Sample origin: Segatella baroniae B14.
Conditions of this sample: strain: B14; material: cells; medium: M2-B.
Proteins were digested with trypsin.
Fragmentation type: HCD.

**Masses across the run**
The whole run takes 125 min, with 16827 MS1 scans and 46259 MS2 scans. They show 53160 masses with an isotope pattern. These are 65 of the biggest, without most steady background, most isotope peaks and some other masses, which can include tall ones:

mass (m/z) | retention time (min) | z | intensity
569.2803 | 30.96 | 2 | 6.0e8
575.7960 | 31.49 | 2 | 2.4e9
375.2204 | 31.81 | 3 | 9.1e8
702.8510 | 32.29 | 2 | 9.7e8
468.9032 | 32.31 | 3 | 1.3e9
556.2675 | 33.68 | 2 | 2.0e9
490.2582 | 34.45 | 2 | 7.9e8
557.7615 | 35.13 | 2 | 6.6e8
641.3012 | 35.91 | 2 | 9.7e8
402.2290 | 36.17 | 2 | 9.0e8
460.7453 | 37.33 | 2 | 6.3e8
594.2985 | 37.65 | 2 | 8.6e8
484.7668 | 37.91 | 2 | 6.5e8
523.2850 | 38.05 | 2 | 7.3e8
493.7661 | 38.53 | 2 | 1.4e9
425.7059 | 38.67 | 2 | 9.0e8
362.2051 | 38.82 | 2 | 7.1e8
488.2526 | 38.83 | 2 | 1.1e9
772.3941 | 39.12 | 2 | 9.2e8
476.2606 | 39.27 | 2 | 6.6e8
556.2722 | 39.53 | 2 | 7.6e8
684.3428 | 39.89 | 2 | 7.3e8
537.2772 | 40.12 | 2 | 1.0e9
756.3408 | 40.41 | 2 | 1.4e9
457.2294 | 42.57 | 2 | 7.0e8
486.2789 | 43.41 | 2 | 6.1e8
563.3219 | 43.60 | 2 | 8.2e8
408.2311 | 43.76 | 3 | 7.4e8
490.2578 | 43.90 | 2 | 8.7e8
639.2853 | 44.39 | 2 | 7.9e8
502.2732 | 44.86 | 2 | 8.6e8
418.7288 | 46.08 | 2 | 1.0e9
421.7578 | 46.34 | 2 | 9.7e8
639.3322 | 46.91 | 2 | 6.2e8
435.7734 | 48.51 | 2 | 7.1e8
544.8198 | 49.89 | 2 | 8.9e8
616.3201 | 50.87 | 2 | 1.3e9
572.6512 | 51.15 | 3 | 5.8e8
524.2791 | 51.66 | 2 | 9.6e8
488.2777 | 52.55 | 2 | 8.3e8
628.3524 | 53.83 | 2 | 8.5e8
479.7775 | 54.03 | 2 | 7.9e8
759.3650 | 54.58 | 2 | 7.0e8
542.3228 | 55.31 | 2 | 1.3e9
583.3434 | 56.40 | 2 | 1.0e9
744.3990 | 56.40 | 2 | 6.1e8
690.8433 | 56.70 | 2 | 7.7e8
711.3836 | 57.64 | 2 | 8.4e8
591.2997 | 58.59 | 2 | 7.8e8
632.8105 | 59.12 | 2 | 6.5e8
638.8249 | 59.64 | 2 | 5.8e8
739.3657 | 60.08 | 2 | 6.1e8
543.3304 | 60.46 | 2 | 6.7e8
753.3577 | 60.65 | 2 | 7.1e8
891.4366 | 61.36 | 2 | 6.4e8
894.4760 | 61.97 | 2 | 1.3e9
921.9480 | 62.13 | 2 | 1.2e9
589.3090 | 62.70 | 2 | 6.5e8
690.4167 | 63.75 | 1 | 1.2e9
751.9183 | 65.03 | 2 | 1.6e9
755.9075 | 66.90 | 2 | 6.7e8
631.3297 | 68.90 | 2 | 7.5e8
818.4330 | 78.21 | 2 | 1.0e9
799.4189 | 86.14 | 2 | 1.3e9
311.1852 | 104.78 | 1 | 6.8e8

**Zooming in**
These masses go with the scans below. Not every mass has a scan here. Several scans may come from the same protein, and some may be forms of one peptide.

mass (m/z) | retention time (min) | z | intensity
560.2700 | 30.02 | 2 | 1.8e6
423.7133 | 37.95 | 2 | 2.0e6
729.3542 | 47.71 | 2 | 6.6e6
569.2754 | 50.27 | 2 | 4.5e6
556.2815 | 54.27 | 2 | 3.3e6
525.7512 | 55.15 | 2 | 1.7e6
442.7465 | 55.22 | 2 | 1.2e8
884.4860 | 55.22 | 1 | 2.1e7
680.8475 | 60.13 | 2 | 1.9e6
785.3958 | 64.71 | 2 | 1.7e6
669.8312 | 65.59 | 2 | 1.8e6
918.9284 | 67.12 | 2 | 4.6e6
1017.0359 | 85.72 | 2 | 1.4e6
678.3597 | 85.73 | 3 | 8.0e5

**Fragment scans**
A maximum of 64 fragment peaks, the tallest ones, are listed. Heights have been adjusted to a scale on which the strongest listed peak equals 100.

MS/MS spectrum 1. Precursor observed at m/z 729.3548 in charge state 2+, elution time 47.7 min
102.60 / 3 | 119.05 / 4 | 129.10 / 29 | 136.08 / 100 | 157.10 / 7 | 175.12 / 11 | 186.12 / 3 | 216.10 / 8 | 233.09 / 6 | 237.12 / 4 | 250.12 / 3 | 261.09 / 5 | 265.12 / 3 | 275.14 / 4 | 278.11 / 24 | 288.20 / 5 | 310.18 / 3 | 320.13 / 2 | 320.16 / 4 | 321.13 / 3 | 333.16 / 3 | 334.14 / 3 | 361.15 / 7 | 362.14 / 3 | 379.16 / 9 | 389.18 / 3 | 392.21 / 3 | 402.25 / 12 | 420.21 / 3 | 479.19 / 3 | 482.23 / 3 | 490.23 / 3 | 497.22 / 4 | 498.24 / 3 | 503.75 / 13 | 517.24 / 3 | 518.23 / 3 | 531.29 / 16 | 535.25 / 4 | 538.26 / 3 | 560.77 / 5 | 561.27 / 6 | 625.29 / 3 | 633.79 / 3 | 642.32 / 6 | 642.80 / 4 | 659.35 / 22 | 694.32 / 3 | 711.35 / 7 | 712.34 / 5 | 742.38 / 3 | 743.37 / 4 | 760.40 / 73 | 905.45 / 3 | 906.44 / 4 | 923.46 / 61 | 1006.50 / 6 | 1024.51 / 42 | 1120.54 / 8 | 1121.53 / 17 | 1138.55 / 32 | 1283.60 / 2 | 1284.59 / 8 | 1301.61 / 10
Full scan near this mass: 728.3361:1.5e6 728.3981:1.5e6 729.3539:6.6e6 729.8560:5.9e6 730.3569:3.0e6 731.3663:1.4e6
Peptide: GVYNTYTQENLR
P(correct): 0.99
From: Fumarate hydratase class I (fumB, D8DVN2, Segatella baroniae)
Interpreted peaks: 136.08 = imm. Y | 760.40 = y6+ | 923.46 = y7+ | 1024.51 = y8+ | 1138.55 = y9+ | 129.10 = a2+ | 278.11 = int. YN | 659.35 = y5+ | 1121.53 = y9-NH3+ | 531.29 = y4+ | 503.75 = y8-H2O++ | 402.25 = y3+ | 175.12 = y1+ | 1301.61 = y10+ | 379.16 = int. YNT | 216.10 = int. NT | 1284.59 = y10-NH3+ | 1120.54 = y9-H2O+ | 361.15 = int. YNT-H2O | 157.10 = b2+ | 1006.50 = y8-H2O+ | 642.32 = y5-NH3+ | 561.27 = y9-NH3++ | 560.77 = y9-H2O++ | 288.20 = y2+ | 642.80 = y10-NH3++ | 320.16 = b3+ | 237.12 = int. TY-CO | 906.44 = y7-NH3+ | 535.25 = b5+ | 743.37 = y6-NH3+ | 250.12 = int. YN-CO | 518.23 = b5-NH3+ | 905.45 = y7-H2O+ | 517.24 = b5-H2O+ | 265.12 = int. TY | 742.38 = y6-H2O+ | 1283.60 = b11+

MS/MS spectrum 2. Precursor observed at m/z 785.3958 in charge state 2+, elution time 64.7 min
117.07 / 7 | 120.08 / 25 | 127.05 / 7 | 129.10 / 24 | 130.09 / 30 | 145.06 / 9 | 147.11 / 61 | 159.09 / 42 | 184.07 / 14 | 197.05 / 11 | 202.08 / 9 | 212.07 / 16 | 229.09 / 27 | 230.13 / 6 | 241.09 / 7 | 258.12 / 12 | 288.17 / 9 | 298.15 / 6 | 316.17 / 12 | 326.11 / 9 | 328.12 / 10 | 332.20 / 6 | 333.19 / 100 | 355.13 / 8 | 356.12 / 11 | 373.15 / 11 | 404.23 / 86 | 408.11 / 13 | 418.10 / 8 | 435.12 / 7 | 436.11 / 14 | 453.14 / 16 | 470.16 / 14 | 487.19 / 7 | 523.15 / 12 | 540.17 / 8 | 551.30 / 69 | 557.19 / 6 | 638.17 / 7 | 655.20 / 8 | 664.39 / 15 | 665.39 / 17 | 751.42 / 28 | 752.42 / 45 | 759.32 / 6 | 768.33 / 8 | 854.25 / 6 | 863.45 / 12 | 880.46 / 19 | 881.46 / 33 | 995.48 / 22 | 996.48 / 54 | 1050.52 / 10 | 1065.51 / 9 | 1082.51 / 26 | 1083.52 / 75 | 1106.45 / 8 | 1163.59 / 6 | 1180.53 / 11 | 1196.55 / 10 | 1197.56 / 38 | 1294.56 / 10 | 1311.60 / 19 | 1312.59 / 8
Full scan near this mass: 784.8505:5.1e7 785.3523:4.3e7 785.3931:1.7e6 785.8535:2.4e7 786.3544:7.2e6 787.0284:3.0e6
Peptide: ASFTLNQLEYAANK
P(correct): 0.90
From: Thiamine-phosphate pyrophosphorylase (PBR_2153, D8DWT1, Segatella baroniae)
Interpreted peaks: 147.11 = y1+ | 130.09 = y1-NH3+ | 120.08 = imm. F | 129.10 = y1-H2O+ | 1050.52 = y9+ | 1163.59 = y10+ | 332.20 = y3+
Probably mixed in: GSNNNSDESLFAWK, 2+, precursor 784.85. Ions: 145.06 = b2+ | 333.19 = y2+ | 373.15 = b4+ | 404.23 = y3+ | 487.19 = b5+ | 551.30 = y4+ | 880.46 = y7+ | 995.48 = y8+ | 1082.51 = y9+ | 1196.55 = y10+

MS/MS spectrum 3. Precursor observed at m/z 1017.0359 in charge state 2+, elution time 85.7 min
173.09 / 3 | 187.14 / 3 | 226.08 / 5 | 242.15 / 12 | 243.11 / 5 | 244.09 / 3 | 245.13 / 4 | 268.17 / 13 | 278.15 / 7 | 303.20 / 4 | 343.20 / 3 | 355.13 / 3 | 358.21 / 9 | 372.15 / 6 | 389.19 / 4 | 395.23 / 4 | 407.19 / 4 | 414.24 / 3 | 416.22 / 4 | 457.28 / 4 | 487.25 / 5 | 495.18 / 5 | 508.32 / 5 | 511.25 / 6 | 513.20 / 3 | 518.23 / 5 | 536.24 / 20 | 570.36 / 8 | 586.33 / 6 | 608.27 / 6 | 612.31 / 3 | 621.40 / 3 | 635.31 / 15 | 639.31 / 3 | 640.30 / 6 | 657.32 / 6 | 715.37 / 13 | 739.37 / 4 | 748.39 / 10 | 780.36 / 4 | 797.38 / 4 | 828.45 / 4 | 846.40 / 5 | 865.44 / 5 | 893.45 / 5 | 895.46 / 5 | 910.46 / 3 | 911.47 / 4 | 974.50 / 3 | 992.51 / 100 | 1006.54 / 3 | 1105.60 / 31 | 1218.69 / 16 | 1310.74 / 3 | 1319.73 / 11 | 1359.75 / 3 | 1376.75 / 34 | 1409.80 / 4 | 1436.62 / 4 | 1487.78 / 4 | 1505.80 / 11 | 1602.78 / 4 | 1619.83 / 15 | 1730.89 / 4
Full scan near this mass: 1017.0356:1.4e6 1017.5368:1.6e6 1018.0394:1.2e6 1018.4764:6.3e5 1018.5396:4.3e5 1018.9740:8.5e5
Peptide: ATIQNEGTLLPFLVEEMK
P(correct): 0.99
From: Fumarate hydratase class I (fumB, D8DVN2, Segatella baroniae)
Interpreted peaks: 992.51 = y8+ | 1376.75 = y12+ | 1105.60 = y9+ | 536.24 = y4+ | 1218.69 = y10+ | 1619.83 = y14+ | 635.31 = y5+ | 268.17 = b3-H2O+ | 715.37 = int. PFLVEE | 242.15 = int. IQ | 1505.80 = y13+ | 1319.73 = y11+ | 748.39 = y6+ | 358.21 = int. LPF | 278.15 = y2+ | 586.33 = int. PFLVE | 657.32 = b6+ | 511.25 = b5-NH3+ | 640.30 = b6-NH3+ | 372.15 = int. QNE | 865.44 = y15-H2O++ | 895.46 = y7+ | 243.11 = int. QN | 518.23 = y4-H2O+ | 226.08 = int. NE-H2O | 407.19 = y3+ | 457.28 = int. PFLV | 245.13 = int. PF | 389.19 = y3-H2O+ | 797.38 = b8-H2O+ | 1487.78 = y13-H2O+ | 911.47 = b9-H2O+ isotope | 974.50 = y8-H2O+ | 244.09 = int. NE | 910.46 = b9-H2O+ | 414.24 = b4+ | 639.31 = b6-H2O+ | 173.09 = b2+ | 343.20 = int. TIQ

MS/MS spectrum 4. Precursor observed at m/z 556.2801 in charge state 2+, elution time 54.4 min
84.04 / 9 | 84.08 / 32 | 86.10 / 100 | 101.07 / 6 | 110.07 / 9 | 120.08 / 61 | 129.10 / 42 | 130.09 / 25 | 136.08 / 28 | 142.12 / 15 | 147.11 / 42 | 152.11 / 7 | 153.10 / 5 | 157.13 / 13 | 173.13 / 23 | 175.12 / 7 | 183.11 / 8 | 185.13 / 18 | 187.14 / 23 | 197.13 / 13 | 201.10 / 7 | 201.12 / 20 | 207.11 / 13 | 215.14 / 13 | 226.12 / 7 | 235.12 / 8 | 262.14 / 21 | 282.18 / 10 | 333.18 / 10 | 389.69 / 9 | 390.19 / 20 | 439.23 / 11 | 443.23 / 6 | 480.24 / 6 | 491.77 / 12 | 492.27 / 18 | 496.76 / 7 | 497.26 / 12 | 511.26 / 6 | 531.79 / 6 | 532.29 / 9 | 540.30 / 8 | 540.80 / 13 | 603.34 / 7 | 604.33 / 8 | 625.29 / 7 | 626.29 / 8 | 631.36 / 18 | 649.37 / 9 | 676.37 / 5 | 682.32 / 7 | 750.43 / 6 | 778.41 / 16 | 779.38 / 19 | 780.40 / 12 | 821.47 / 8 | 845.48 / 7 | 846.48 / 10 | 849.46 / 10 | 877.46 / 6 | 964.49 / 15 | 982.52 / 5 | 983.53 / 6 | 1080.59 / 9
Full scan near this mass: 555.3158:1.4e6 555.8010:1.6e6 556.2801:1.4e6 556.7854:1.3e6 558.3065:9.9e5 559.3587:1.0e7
Peptide: YAPMFQVQK
P(correct): 0.70
Alternatives: something unlisted, 0.30
From: Fumarate hydratase class I (fumB, D8DVN2, Segatella baroniae), if the peptide is right
Interpreted peaks: 120.08 = imm. F | 147.11 = y1+ | 129.10 = y1-H2O+ | 84.08 = imm. K-NH3 | 136.08 = imm. Y | 130.09 = y1-NH3+ | 207.11 = a2+ | 439.23 = y7++ | 649.37 = y5+ | 84.04 = imm. Q-NH3 | 101.07 = imm. Q | 877.46 = y7+

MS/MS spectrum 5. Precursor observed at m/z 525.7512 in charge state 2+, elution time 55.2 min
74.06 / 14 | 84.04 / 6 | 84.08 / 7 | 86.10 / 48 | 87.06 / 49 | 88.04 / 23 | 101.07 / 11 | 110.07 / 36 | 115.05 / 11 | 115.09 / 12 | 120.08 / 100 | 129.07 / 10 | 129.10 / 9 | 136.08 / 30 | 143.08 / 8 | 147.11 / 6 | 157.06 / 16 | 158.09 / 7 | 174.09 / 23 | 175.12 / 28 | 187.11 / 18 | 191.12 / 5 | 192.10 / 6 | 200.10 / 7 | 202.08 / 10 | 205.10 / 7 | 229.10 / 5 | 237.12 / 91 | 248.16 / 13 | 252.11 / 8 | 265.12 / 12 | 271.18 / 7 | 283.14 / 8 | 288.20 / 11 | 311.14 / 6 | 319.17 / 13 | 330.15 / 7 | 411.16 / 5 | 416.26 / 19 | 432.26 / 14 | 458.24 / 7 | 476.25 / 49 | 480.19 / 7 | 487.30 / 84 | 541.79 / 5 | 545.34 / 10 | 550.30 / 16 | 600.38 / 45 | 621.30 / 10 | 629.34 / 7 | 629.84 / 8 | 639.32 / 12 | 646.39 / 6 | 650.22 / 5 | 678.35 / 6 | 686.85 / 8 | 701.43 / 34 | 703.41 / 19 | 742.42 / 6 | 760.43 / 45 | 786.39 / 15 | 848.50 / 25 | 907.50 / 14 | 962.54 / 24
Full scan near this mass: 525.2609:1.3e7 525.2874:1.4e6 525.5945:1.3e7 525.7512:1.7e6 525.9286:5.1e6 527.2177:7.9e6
Peptide: TYFYPMTK
P(correct): 0.99
From: Fumarate hydratase class I (fumB, D8DVN2, Segatella baroniae)
Interpreted peaks: 120.08 = imm. F | 237.12 = a2+ | 476.25 = y4+ | 136.08 = imm. Y | 786.39 = y6+ | 74.06 = a1+ | 248.16 = y2+ | 265.12 = b2+ | 639.32 = y5+ | 621.30 = y5-H2O+ | 129.10 = y1-H2O+ | 330.15 = int. PMT | 84.08 = imm. K-NH3 | 458.24 = y4-H2O+ | 147.11 = y1+
Probably mixed in: AAFGGTLIGSR, 2+, precursor 525.29. Ions: 143.08 = b2+ | 175.12 = y1+ | 319.17 = y3+ | 432.26 = y4+ | 545.34 = y5+ | 646.39 = y6+ | 703.41 = y7+ | 760.43 = y8+ | 907.50 = y9+

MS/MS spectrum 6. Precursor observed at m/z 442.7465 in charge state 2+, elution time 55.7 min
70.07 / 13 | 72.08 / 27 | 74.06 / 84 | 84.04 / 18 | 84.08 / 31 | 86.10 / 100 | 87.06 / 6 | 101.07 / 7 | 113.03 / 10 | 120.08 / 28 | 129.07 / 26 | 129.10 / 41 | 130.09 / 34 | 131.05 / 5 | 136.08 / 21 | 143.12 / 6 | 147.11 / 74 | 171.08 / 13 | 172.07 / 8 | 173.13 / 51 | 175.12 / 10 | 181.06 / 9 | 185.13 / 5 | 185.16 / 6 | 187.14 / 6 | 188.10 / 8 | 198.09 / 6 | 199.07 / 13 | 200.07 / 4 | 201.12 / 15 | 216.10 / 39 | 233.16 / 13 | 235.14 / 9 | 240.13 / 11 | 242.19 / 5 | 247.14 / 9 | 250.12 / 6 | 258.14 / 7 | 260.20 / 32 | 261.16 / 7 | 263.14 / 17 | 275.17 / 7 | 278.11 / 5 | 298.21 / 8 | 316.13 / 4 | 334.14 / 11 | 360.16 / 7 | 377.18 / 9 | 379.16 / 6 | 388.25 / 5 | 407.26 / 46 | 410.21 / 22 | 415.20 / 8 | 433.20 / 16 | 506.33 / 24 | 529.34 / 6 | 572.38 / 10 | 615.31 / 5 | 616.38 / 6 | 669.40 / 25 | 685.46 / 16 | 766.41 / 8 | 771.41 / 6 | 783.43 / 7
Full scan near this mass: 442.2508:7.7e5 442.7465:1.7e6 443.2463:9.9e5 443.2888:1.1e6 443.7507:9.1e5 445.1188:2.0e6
Peptide: TNYVFLK
P(correct): 0.99
From: Thiamine-phosphate pyrophosphorylase (PBR_2153, D8DWT1, Segatella baroniae)
Interpreted peaks: 86.10 = imm. L/I | 74.06 = a1+ | 147.11 = y1+ | 407.26 = y3+ | 129.10 = y1-H2O+ | 216.10 = b2+ | 130.09 = y1-NH3+ | 260.20 = y2+ | 84.08 = imm. K-NH3 | 120.08 = imm. F | 72.08 = imm. V | 669.40 = y5+ | 506.33 = y4+ | 410.21 = int. YVF | 136.08 = imm. Y | 263.14 = int. YV | 233.16 = int. FL-CO | 199.07 = b2-NH3+ | 377.18 = int. NYV | 235.14 = int. YV-CO | 247.14 = int. VF | 766.41 = y6-NH3+ | 188.10 = a2+ | 261.16 = int. FL | 783.43 = y6+ | 87.06 = imm. N | 379.16 = b3+ | 198.09 = b2-H2O+ | 250.12 = int. NY-CO | 278.11 = int. NY | 242.19 = y2-H2O+

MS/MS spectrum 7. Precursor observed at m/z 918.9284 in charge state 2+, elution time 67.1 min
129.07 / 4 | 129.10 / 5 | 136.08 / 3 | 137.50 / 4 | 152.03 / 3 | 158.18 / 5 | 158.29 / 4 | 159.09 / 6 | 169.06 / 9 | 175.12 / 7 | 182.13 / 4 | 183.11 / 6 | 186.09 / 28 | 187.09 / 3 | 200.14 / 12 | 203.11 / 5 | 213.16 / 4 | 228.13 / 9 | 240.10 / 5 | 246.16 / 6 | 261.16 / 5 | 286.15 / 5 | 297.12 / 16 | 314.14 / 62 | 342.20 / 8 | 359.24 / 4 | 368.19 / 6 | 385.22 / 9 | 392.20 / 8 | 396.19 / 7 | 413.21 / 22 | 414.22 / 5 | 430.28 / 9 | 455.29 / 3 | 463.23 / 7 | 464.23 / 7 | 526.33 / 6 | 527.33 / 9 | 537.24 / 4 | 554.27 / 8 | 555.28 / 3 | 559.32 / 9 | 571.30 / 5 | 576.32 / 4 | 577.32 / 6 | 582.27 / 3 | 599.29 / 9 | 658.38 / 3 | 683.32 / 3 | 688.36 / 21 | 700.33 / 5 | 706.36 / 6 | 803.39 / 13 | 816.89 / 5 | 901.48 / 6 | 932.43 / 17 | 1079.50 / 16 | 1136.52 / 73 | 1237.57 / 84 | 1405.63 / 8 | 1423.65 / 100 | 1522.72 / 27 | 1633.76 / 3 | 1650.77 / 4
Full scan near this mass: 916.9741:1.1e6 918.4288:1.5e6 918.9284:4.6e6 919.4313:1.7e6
Peptide: GQQVWTGFEDEEALAR picked at isotope +1
P(correct): 0.99
From: Fumarate hydratase class I (fumB, D8DVN2, Segatella baroniae)
Interpreted peaks: 1423.65 = y12+ | 1237.57 = y11+ | 1136.52 = y10+ | 314.14 = b3+ | 186.09 = b2+ | 1522.72 = y13+ | 413.21 = b4+ | 688.36 = y6+ | 932.43 = y8+ | 297.12 = b3-NH3+ | 1079.50 = y9+ | 803.39 = y7+ | 200.14 = int. QV-CO | 228.13 = int. QV | 559.32 = y5+ | 599.29 = b5+ | 430.28 = y4+ | 169.06 = b2-NH3+ | 385.22 = a4+ | 1405.63 = y12-H2O+ | 175.12 = y1+ | 396.19 = b4-NH3+ | 246.16 = y2+ | 159.09 = imm. W | 286.15 = a3+ | 571.30 = a5+ | 816.89 = y14-H2O++ | 359.24 = y3+ | 1650.77 = y14+ | 1633.76 = y14-NH3+ | 582.27 = b5-NH3+ | 683.32 = b6-NH3+

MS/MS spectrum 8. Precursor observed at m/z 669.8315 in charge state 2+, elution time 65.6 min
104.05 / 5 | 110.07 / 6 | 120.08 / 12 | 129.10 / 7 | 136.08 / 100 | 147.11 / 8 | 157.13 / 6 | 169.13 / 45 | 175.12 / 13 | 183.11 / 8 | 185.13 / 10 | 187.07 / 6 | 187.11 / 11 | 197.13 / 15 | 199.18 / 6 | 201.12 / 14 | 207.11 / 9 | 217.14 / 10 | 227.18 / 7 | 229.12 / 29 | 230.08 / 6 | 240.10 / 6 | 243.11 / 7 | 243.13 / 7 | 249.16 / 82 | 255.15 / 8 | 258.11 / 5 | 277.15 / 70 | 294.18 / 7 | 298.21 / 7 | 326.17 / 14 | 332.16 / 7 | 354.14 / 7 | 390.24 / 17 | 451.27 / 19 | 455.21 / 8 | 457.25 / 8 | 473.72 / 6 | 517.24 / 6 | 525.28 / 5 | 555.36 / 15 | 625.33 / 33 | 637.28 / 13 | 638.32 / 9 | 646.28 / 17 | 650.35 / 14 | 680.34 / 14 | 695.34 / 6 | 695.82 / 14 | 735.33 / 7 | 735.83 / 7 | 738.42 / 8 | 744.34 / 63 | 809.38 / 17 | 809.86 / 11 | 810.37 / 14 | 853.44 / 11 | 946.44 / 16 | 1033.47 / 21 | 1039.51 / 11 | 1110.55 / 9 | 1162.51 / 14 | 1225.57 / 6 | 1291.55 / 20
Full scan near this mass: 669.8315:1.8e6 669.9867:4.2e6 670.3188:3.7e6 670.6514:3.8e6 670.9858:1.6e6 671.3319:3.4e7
Peptide: LDAGEDLPAYFK
P(correct): 0.99
From: Fumarate hydratase class I (fumB, D8DVN2, Segatella baroniae)
Interpreted peaks: 136.08 = imm. Y | 277.15 = y2-NH3+ | 625.33 = y5+ | 229.12 = b2+ | 201.12 = a2+ | 326.17 = int. DLP | 120.08 = imm. F | 1039.51 = y9+ | 853.44 = y7+ | 1110.55 = y10+ | 455.21 = int. EDLP | 738.42 = y6+ | 147.11 = y1+ | 457.25 = y3+ | 129.10 = y1-H2O+ | 332.16 = int. PAY | 294.18 = y2+ | 1225.57 = y11+ | 240.10 = int. AGE-H2O | 258.11 = int. AGE
Probably mixed in: YLLMPVEESHENDYIR, 3+, precursor 669.99. Ions: 175.12 = y1+ | 390.24 = b3+ | 451.27 = y3+ | 680.34 = y5+ | 809.38 = y6+ | 946.44 = y7+ | 1033.47 = y8+ | 1162.51 = y9+ | 1291.55 = y10+

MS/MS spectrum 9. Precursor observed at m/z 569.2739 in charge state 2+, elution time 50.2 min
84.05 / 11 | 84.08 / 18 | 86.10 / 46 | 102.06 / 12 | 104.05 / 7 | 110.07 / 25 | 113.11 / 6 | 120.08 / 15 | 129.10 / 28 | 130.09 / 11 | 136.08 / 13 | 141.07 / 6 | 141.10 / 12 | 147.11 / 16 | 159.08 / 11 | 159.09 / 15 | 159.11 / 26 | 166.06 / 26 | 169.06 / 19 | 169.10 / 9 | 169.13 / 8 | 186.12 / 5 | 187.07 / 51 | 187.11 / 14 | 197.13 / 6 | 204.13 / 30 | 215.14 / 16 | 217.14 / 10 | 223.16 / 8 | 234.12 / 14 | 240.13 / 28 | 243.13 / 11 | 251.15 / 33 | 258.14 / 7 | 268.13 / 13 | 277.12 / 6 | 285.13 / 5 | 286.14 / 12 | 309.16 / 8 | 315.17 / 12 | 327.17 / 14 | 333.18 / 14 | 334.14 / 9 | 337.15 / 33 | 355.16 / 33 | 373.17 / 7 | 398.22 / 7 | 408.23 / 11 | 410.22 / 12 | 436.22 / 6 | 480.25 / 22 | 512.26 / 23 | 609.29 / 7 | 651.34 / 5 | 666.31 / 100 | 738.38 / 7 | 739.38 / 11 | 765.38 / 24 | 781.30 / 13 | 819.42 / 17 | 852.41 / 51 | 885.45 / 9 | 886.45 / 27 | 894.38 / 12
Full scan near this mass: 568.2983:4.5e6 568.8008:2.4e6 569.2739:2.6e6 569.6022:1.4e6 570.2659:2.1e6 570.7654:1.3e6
Peptide: EGVSVGEFEGK
P(correct): 0.99
From: Fumarate hydratase class I (fumB, D8DVN2, Segatella baroniae)
Interpreted peaks: 666.31 = y6+ | 852.41 = y8+ | 187.07 = b2+ | 355.16 = b4-H2O+ | 204.13 = y2+ | 129.10 = y1-H2O+ | 765.38 = y7+ | 480.25 = y4+ | 169.06 = b2-H2O+ | 84.08 = imm. K-NH3 | 147.11 = y1+ | 120.08 = imm. F | 333.18 = y3+ | 187.11 = y2-NH3+ | 268.13 = b3-H2O+ | 286.14 = b3+ | 315.17 = y3-H2O+ | 102.06 = a1+ | 84.05 = imm. E-H2O | 159.08 = a2+ | 130.09 = y1-NH3+ | 334.14 = int. GEF | 609.29 = y5+ | 258.14 = a3+ | 373.17 = b4+ | 277.12 = int. EF | 186.12 = y2-H2O+

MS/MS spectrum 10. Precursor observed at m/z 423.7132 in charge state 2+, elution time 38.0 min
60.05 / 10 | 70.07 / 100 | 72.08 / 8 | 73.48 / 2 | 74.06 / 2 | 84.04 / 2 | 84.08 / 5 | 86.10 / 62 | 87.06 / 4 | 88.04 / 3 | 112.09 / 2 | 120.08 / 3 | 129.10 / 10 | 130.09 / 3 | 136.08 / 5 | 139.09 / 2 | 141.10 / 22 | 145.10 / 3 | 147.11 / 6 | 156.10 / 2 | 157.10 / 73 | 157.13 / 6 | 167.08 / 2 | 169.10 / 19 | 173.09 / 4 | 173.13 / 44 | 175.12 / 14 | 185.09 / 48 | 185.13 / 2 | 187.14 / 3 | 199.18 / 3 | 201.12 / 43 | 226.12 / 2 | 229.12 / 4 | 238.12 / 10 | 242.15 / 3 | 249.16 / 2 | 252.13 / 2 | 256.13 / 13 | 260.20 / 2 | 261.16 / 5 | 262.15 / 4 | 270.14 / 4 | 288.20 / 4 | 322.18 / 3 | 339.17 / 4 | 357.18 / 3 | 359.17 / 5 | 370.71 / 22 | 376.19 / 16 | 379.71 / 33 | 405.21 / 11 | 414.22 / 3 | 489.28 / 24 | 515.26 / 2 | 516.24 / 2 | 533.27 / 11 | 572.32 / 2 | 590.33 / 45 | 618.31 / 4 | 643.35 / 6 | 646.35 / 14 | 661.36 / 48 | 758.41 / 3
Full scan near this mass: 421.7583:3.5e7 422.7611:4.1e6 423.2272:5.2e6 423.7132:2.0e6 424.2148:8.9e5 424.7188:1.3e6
Peptide: DIDLENK
P(correct): 0.80
Alternatives: something unlisted, 0.20
From: Fumarate hydratase class I (fumB, D8DVN2, Segatella baroniae), if the peptide is right
Interpreted peaks: 86.10 = imm. L/I | 201.12 = a2+ | 129.10 = y1-H2O+ | 147.11 = y1+ | 84.08 = imm. K-NH3 | 261.16 = y2+ | 87.06 = imm. N | 618.31 = y5+ | 229.12 = b2+ | 88.04 = a1+ | 130.09 = y1-NH3+ | 84.04 = imm. E-H2O

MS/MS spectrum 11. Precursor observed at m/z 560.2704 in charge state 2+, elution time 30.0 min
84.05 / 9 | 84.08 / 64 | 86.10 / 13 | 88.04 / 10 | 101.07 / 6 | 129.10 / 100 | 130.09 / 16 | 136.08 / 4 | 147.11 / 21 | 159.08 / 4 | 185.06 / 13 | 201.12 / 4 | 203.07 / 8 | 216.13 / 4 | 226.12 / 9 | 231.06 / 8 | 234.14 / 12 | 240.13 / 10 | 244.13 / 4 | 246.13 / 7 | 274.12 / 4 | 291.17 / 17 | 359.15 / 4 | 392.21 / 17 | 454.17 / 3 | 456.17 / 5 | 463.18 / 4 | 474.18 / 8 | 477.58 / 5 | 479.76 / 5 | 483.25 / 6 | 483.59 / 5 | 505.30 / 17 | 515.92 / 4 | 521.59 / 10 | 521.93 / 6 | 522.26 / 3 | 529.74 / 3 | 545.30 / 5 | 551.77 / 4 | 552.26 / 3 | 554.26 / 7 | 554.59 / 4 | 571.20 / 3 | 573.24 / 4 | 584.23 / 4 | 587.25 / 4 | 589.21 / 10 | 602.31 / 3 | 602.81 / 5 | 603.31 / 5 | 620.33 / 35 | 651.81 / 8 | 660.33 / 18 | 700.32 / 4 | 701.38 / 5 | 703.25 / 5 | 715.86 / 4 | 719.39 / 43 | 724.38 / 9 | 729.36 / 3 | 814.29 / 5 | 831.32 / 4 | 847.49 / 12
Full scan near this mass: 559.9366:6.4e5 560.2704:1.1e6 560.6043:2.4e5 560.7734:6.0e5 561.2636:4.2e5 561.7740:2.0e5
Peptide: no reliable match

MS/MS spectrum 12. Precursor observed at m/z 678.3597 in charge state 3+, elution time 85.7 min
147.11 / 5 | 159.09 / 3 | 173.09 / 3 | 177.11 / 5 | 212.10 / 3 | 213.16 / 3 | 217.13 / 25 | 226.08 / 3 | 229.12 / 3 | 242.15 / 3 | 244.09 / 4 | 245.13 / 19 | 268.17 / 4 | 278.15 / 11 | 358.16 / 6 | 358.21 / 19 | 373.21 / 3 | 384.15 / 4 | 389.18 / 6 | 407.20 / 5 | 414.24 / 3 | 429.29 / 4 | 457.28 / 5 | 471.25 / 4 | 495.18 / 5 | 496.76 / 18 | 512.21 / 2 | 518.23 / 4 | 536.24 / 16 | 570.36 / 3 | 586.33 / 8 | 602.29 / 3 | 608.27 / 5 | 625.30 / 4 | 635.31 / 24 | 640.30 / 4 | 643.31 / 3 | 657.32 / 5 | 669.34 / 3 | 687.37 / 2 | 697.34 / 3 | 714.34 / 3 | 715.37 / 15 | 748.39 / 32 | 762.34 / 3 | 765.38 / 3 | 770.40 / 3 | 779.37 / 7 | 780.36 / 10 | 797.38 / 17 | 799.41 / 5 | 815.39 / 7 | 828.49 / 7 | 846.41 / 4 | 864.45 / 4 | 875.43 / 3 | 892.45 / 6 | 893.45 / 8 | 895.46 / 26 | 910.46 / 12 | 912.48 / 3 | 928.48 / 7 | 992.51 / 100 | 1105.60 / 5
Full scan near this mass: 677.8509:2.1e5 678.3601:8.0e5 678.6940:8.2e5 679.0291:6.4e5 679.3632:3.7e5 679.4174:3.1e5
The same neutral mass as scan 3, at another charge and at about the same time. The peaks in common include scan 3's y2+, y3+, y4+, y5+, y6+, y7+, y8+ and y9+.
Peptide: ATIQNEGTLLPFLVEEMK
P(correct): 0.99
From: Fumarate hydratase class I (fumB, D8DVN2, Segatella baroniae)
Interpreted peaks: 992.51 = y8+ | 748.39 = y6+ | 895.46 = y7+ | 217.13 = int. PF-CO | 635.31 = y5+ | 358.21 = int. LPF | 245.13 = int. PF | 496.76 = y8++ | 797.38 = b8-H2O+ | 536.24 = y4+ | 715.37 = int. PFLVEE | 910.46 = b9-H2O+ | 278.15 = y2+ | 928.48 = b9+ | 815.39 = b8+ | 389.18 = y3-H2O+ | 358.16 = int. VEE | 657.32 = b6+ | 457.28 = int. PFLV | 1105.60 = y9+ | 147.11 = y1+ | 407.20 = y3+ | 471.25 = int. LVEE | 518.23 = y4-H2O+ | 268.17 = b3-H2O+ | 244.09 = int. NE | 640.30 = b6-NH3+ | 229.12 = int. VE | 714.34 = b7+ | 226.08 = int. NE-H2O | 242.15 = int. IQ | 173.09 = b2+ | 213.16 = int. LV | 414.24 = b4+

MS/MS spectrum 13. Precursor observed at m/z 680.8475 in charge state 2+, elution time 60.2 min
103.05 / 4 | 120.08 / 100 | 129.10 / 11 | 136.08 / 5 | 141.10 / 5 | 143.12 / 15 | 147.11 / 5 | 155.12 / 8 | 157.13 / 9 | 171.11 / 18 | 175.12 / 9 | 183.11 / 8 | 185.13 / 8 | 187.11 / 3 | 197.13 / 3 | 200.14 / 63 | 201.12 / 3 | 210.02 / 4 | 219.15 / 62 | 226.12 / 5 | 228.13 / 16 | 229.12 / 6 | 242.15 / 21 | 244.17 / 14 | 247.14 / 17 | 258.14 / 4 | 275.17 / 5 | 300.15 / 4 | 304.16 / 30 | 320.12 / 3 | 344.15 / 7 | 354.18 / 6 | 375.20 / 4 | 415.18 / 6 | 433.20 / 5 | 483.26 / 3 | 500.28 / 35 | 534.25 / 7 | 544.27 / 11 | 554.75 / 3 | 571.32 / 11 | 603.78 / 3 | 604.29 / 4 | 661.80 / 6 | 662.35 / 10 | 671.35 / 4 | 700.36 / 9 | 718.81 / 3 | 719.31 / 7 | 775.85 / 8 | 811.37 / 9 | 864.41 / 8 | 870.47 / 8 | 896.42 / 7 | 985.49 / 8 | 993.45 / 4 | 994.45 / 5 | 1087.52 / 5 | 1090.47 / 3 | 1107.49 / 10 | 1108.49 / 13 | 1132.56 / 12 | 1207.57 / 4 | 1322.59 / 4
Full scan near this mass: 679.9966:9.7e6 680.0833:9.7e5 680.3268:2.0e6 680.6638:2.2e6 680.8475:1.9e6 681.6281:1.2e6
Peptide: NIFDGIEAPQQK picked at isotope +1
P(correct): 0.99
From: Thiamine-phosphate pyrophosphorylase (PBR_2153, D8DWT1, Segatella baroniae)
Interpreted peaks: 120.08 = imm. F | 200.14 = a2+ | 500.28 = y4+ | 228.13 = b2+ | 1132.56 = y10+ | 129.10 = y1-H2O+ | 571.32 = y5+ | 700.36 = y6+ | 985.49 = y9+ | 870.47 = y8+ | 354.18 = int. PQQ | 433.20 = int. IFDG | 147.11 = y1+ | 275.17 = y2+ | 375.20 = b3+ | 300.15 = int. GIE | 258.14 = y2-NH3+ | 320.12 = int. FDG | 483.26 = y4-NH3+

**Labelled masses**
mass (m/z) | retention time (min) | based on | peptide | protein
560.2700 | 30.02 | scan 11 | unknown | -
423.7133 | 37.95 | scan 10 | DIDLENK (uncertain) | fumB, if the peptide is right
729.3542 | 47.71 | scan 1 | GVYNTYTQENLR | fumB
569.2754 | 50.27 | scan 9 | EGVSVGEFEGK | fumB
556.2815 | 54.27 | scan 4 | YAPMFQVQK (uncertain) | fumB, if the peptide is right
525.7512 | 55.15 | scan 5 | TYFYPMTK | fumB
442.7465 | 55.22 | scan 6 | TNYVFLK | Thiamine-phosphate pyrophosphorylase (D8DWT1)
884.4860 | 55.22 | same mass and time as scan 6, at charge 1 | TNYVFLK | Thiamine-phosphate pyrophosphorylase (D8DWT1)
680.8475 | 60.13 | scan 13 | NIFDGIEAPQQK picked at isotope +1 | Thiamine-phosphate pyrophosphorylase (D8DWT1)
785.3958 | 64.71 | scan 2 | ASFTLNQLEYAANK | Thiamine-phosphate pyrophosphorylase (D8DWT1)
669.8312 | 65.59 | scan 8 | LDAGEDLPAYFK | fumB
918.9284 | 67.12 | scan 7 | GQQVWTGFEDEEALAR picked at isotope +1 | fumB
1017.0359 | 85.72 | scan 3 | ATIQNEGTLLPFLVEEMK | fumB
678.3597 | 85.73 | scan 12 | ATIQNEGTLLPFLVEEMK | fumB

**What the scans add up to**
- Scans 1, 3, 5, 7, 8, 9 and 12: 6 peptides of Fumarate hydratase class I (fumB, D8DVN2, Segatella baroniae). These scans cover residues 28-38, 119-146, 194-219 and 407-418 of its 552 residues. Scans 4 and 10 may belong here too.
- Scans 2, 6 and 13: 3 peptides of Thiamine-phosphate pyrophosphorylase (PBR_2153, D8DWT1, Segatella baroniae). These scans cover residues 103-135 of its 197 residues.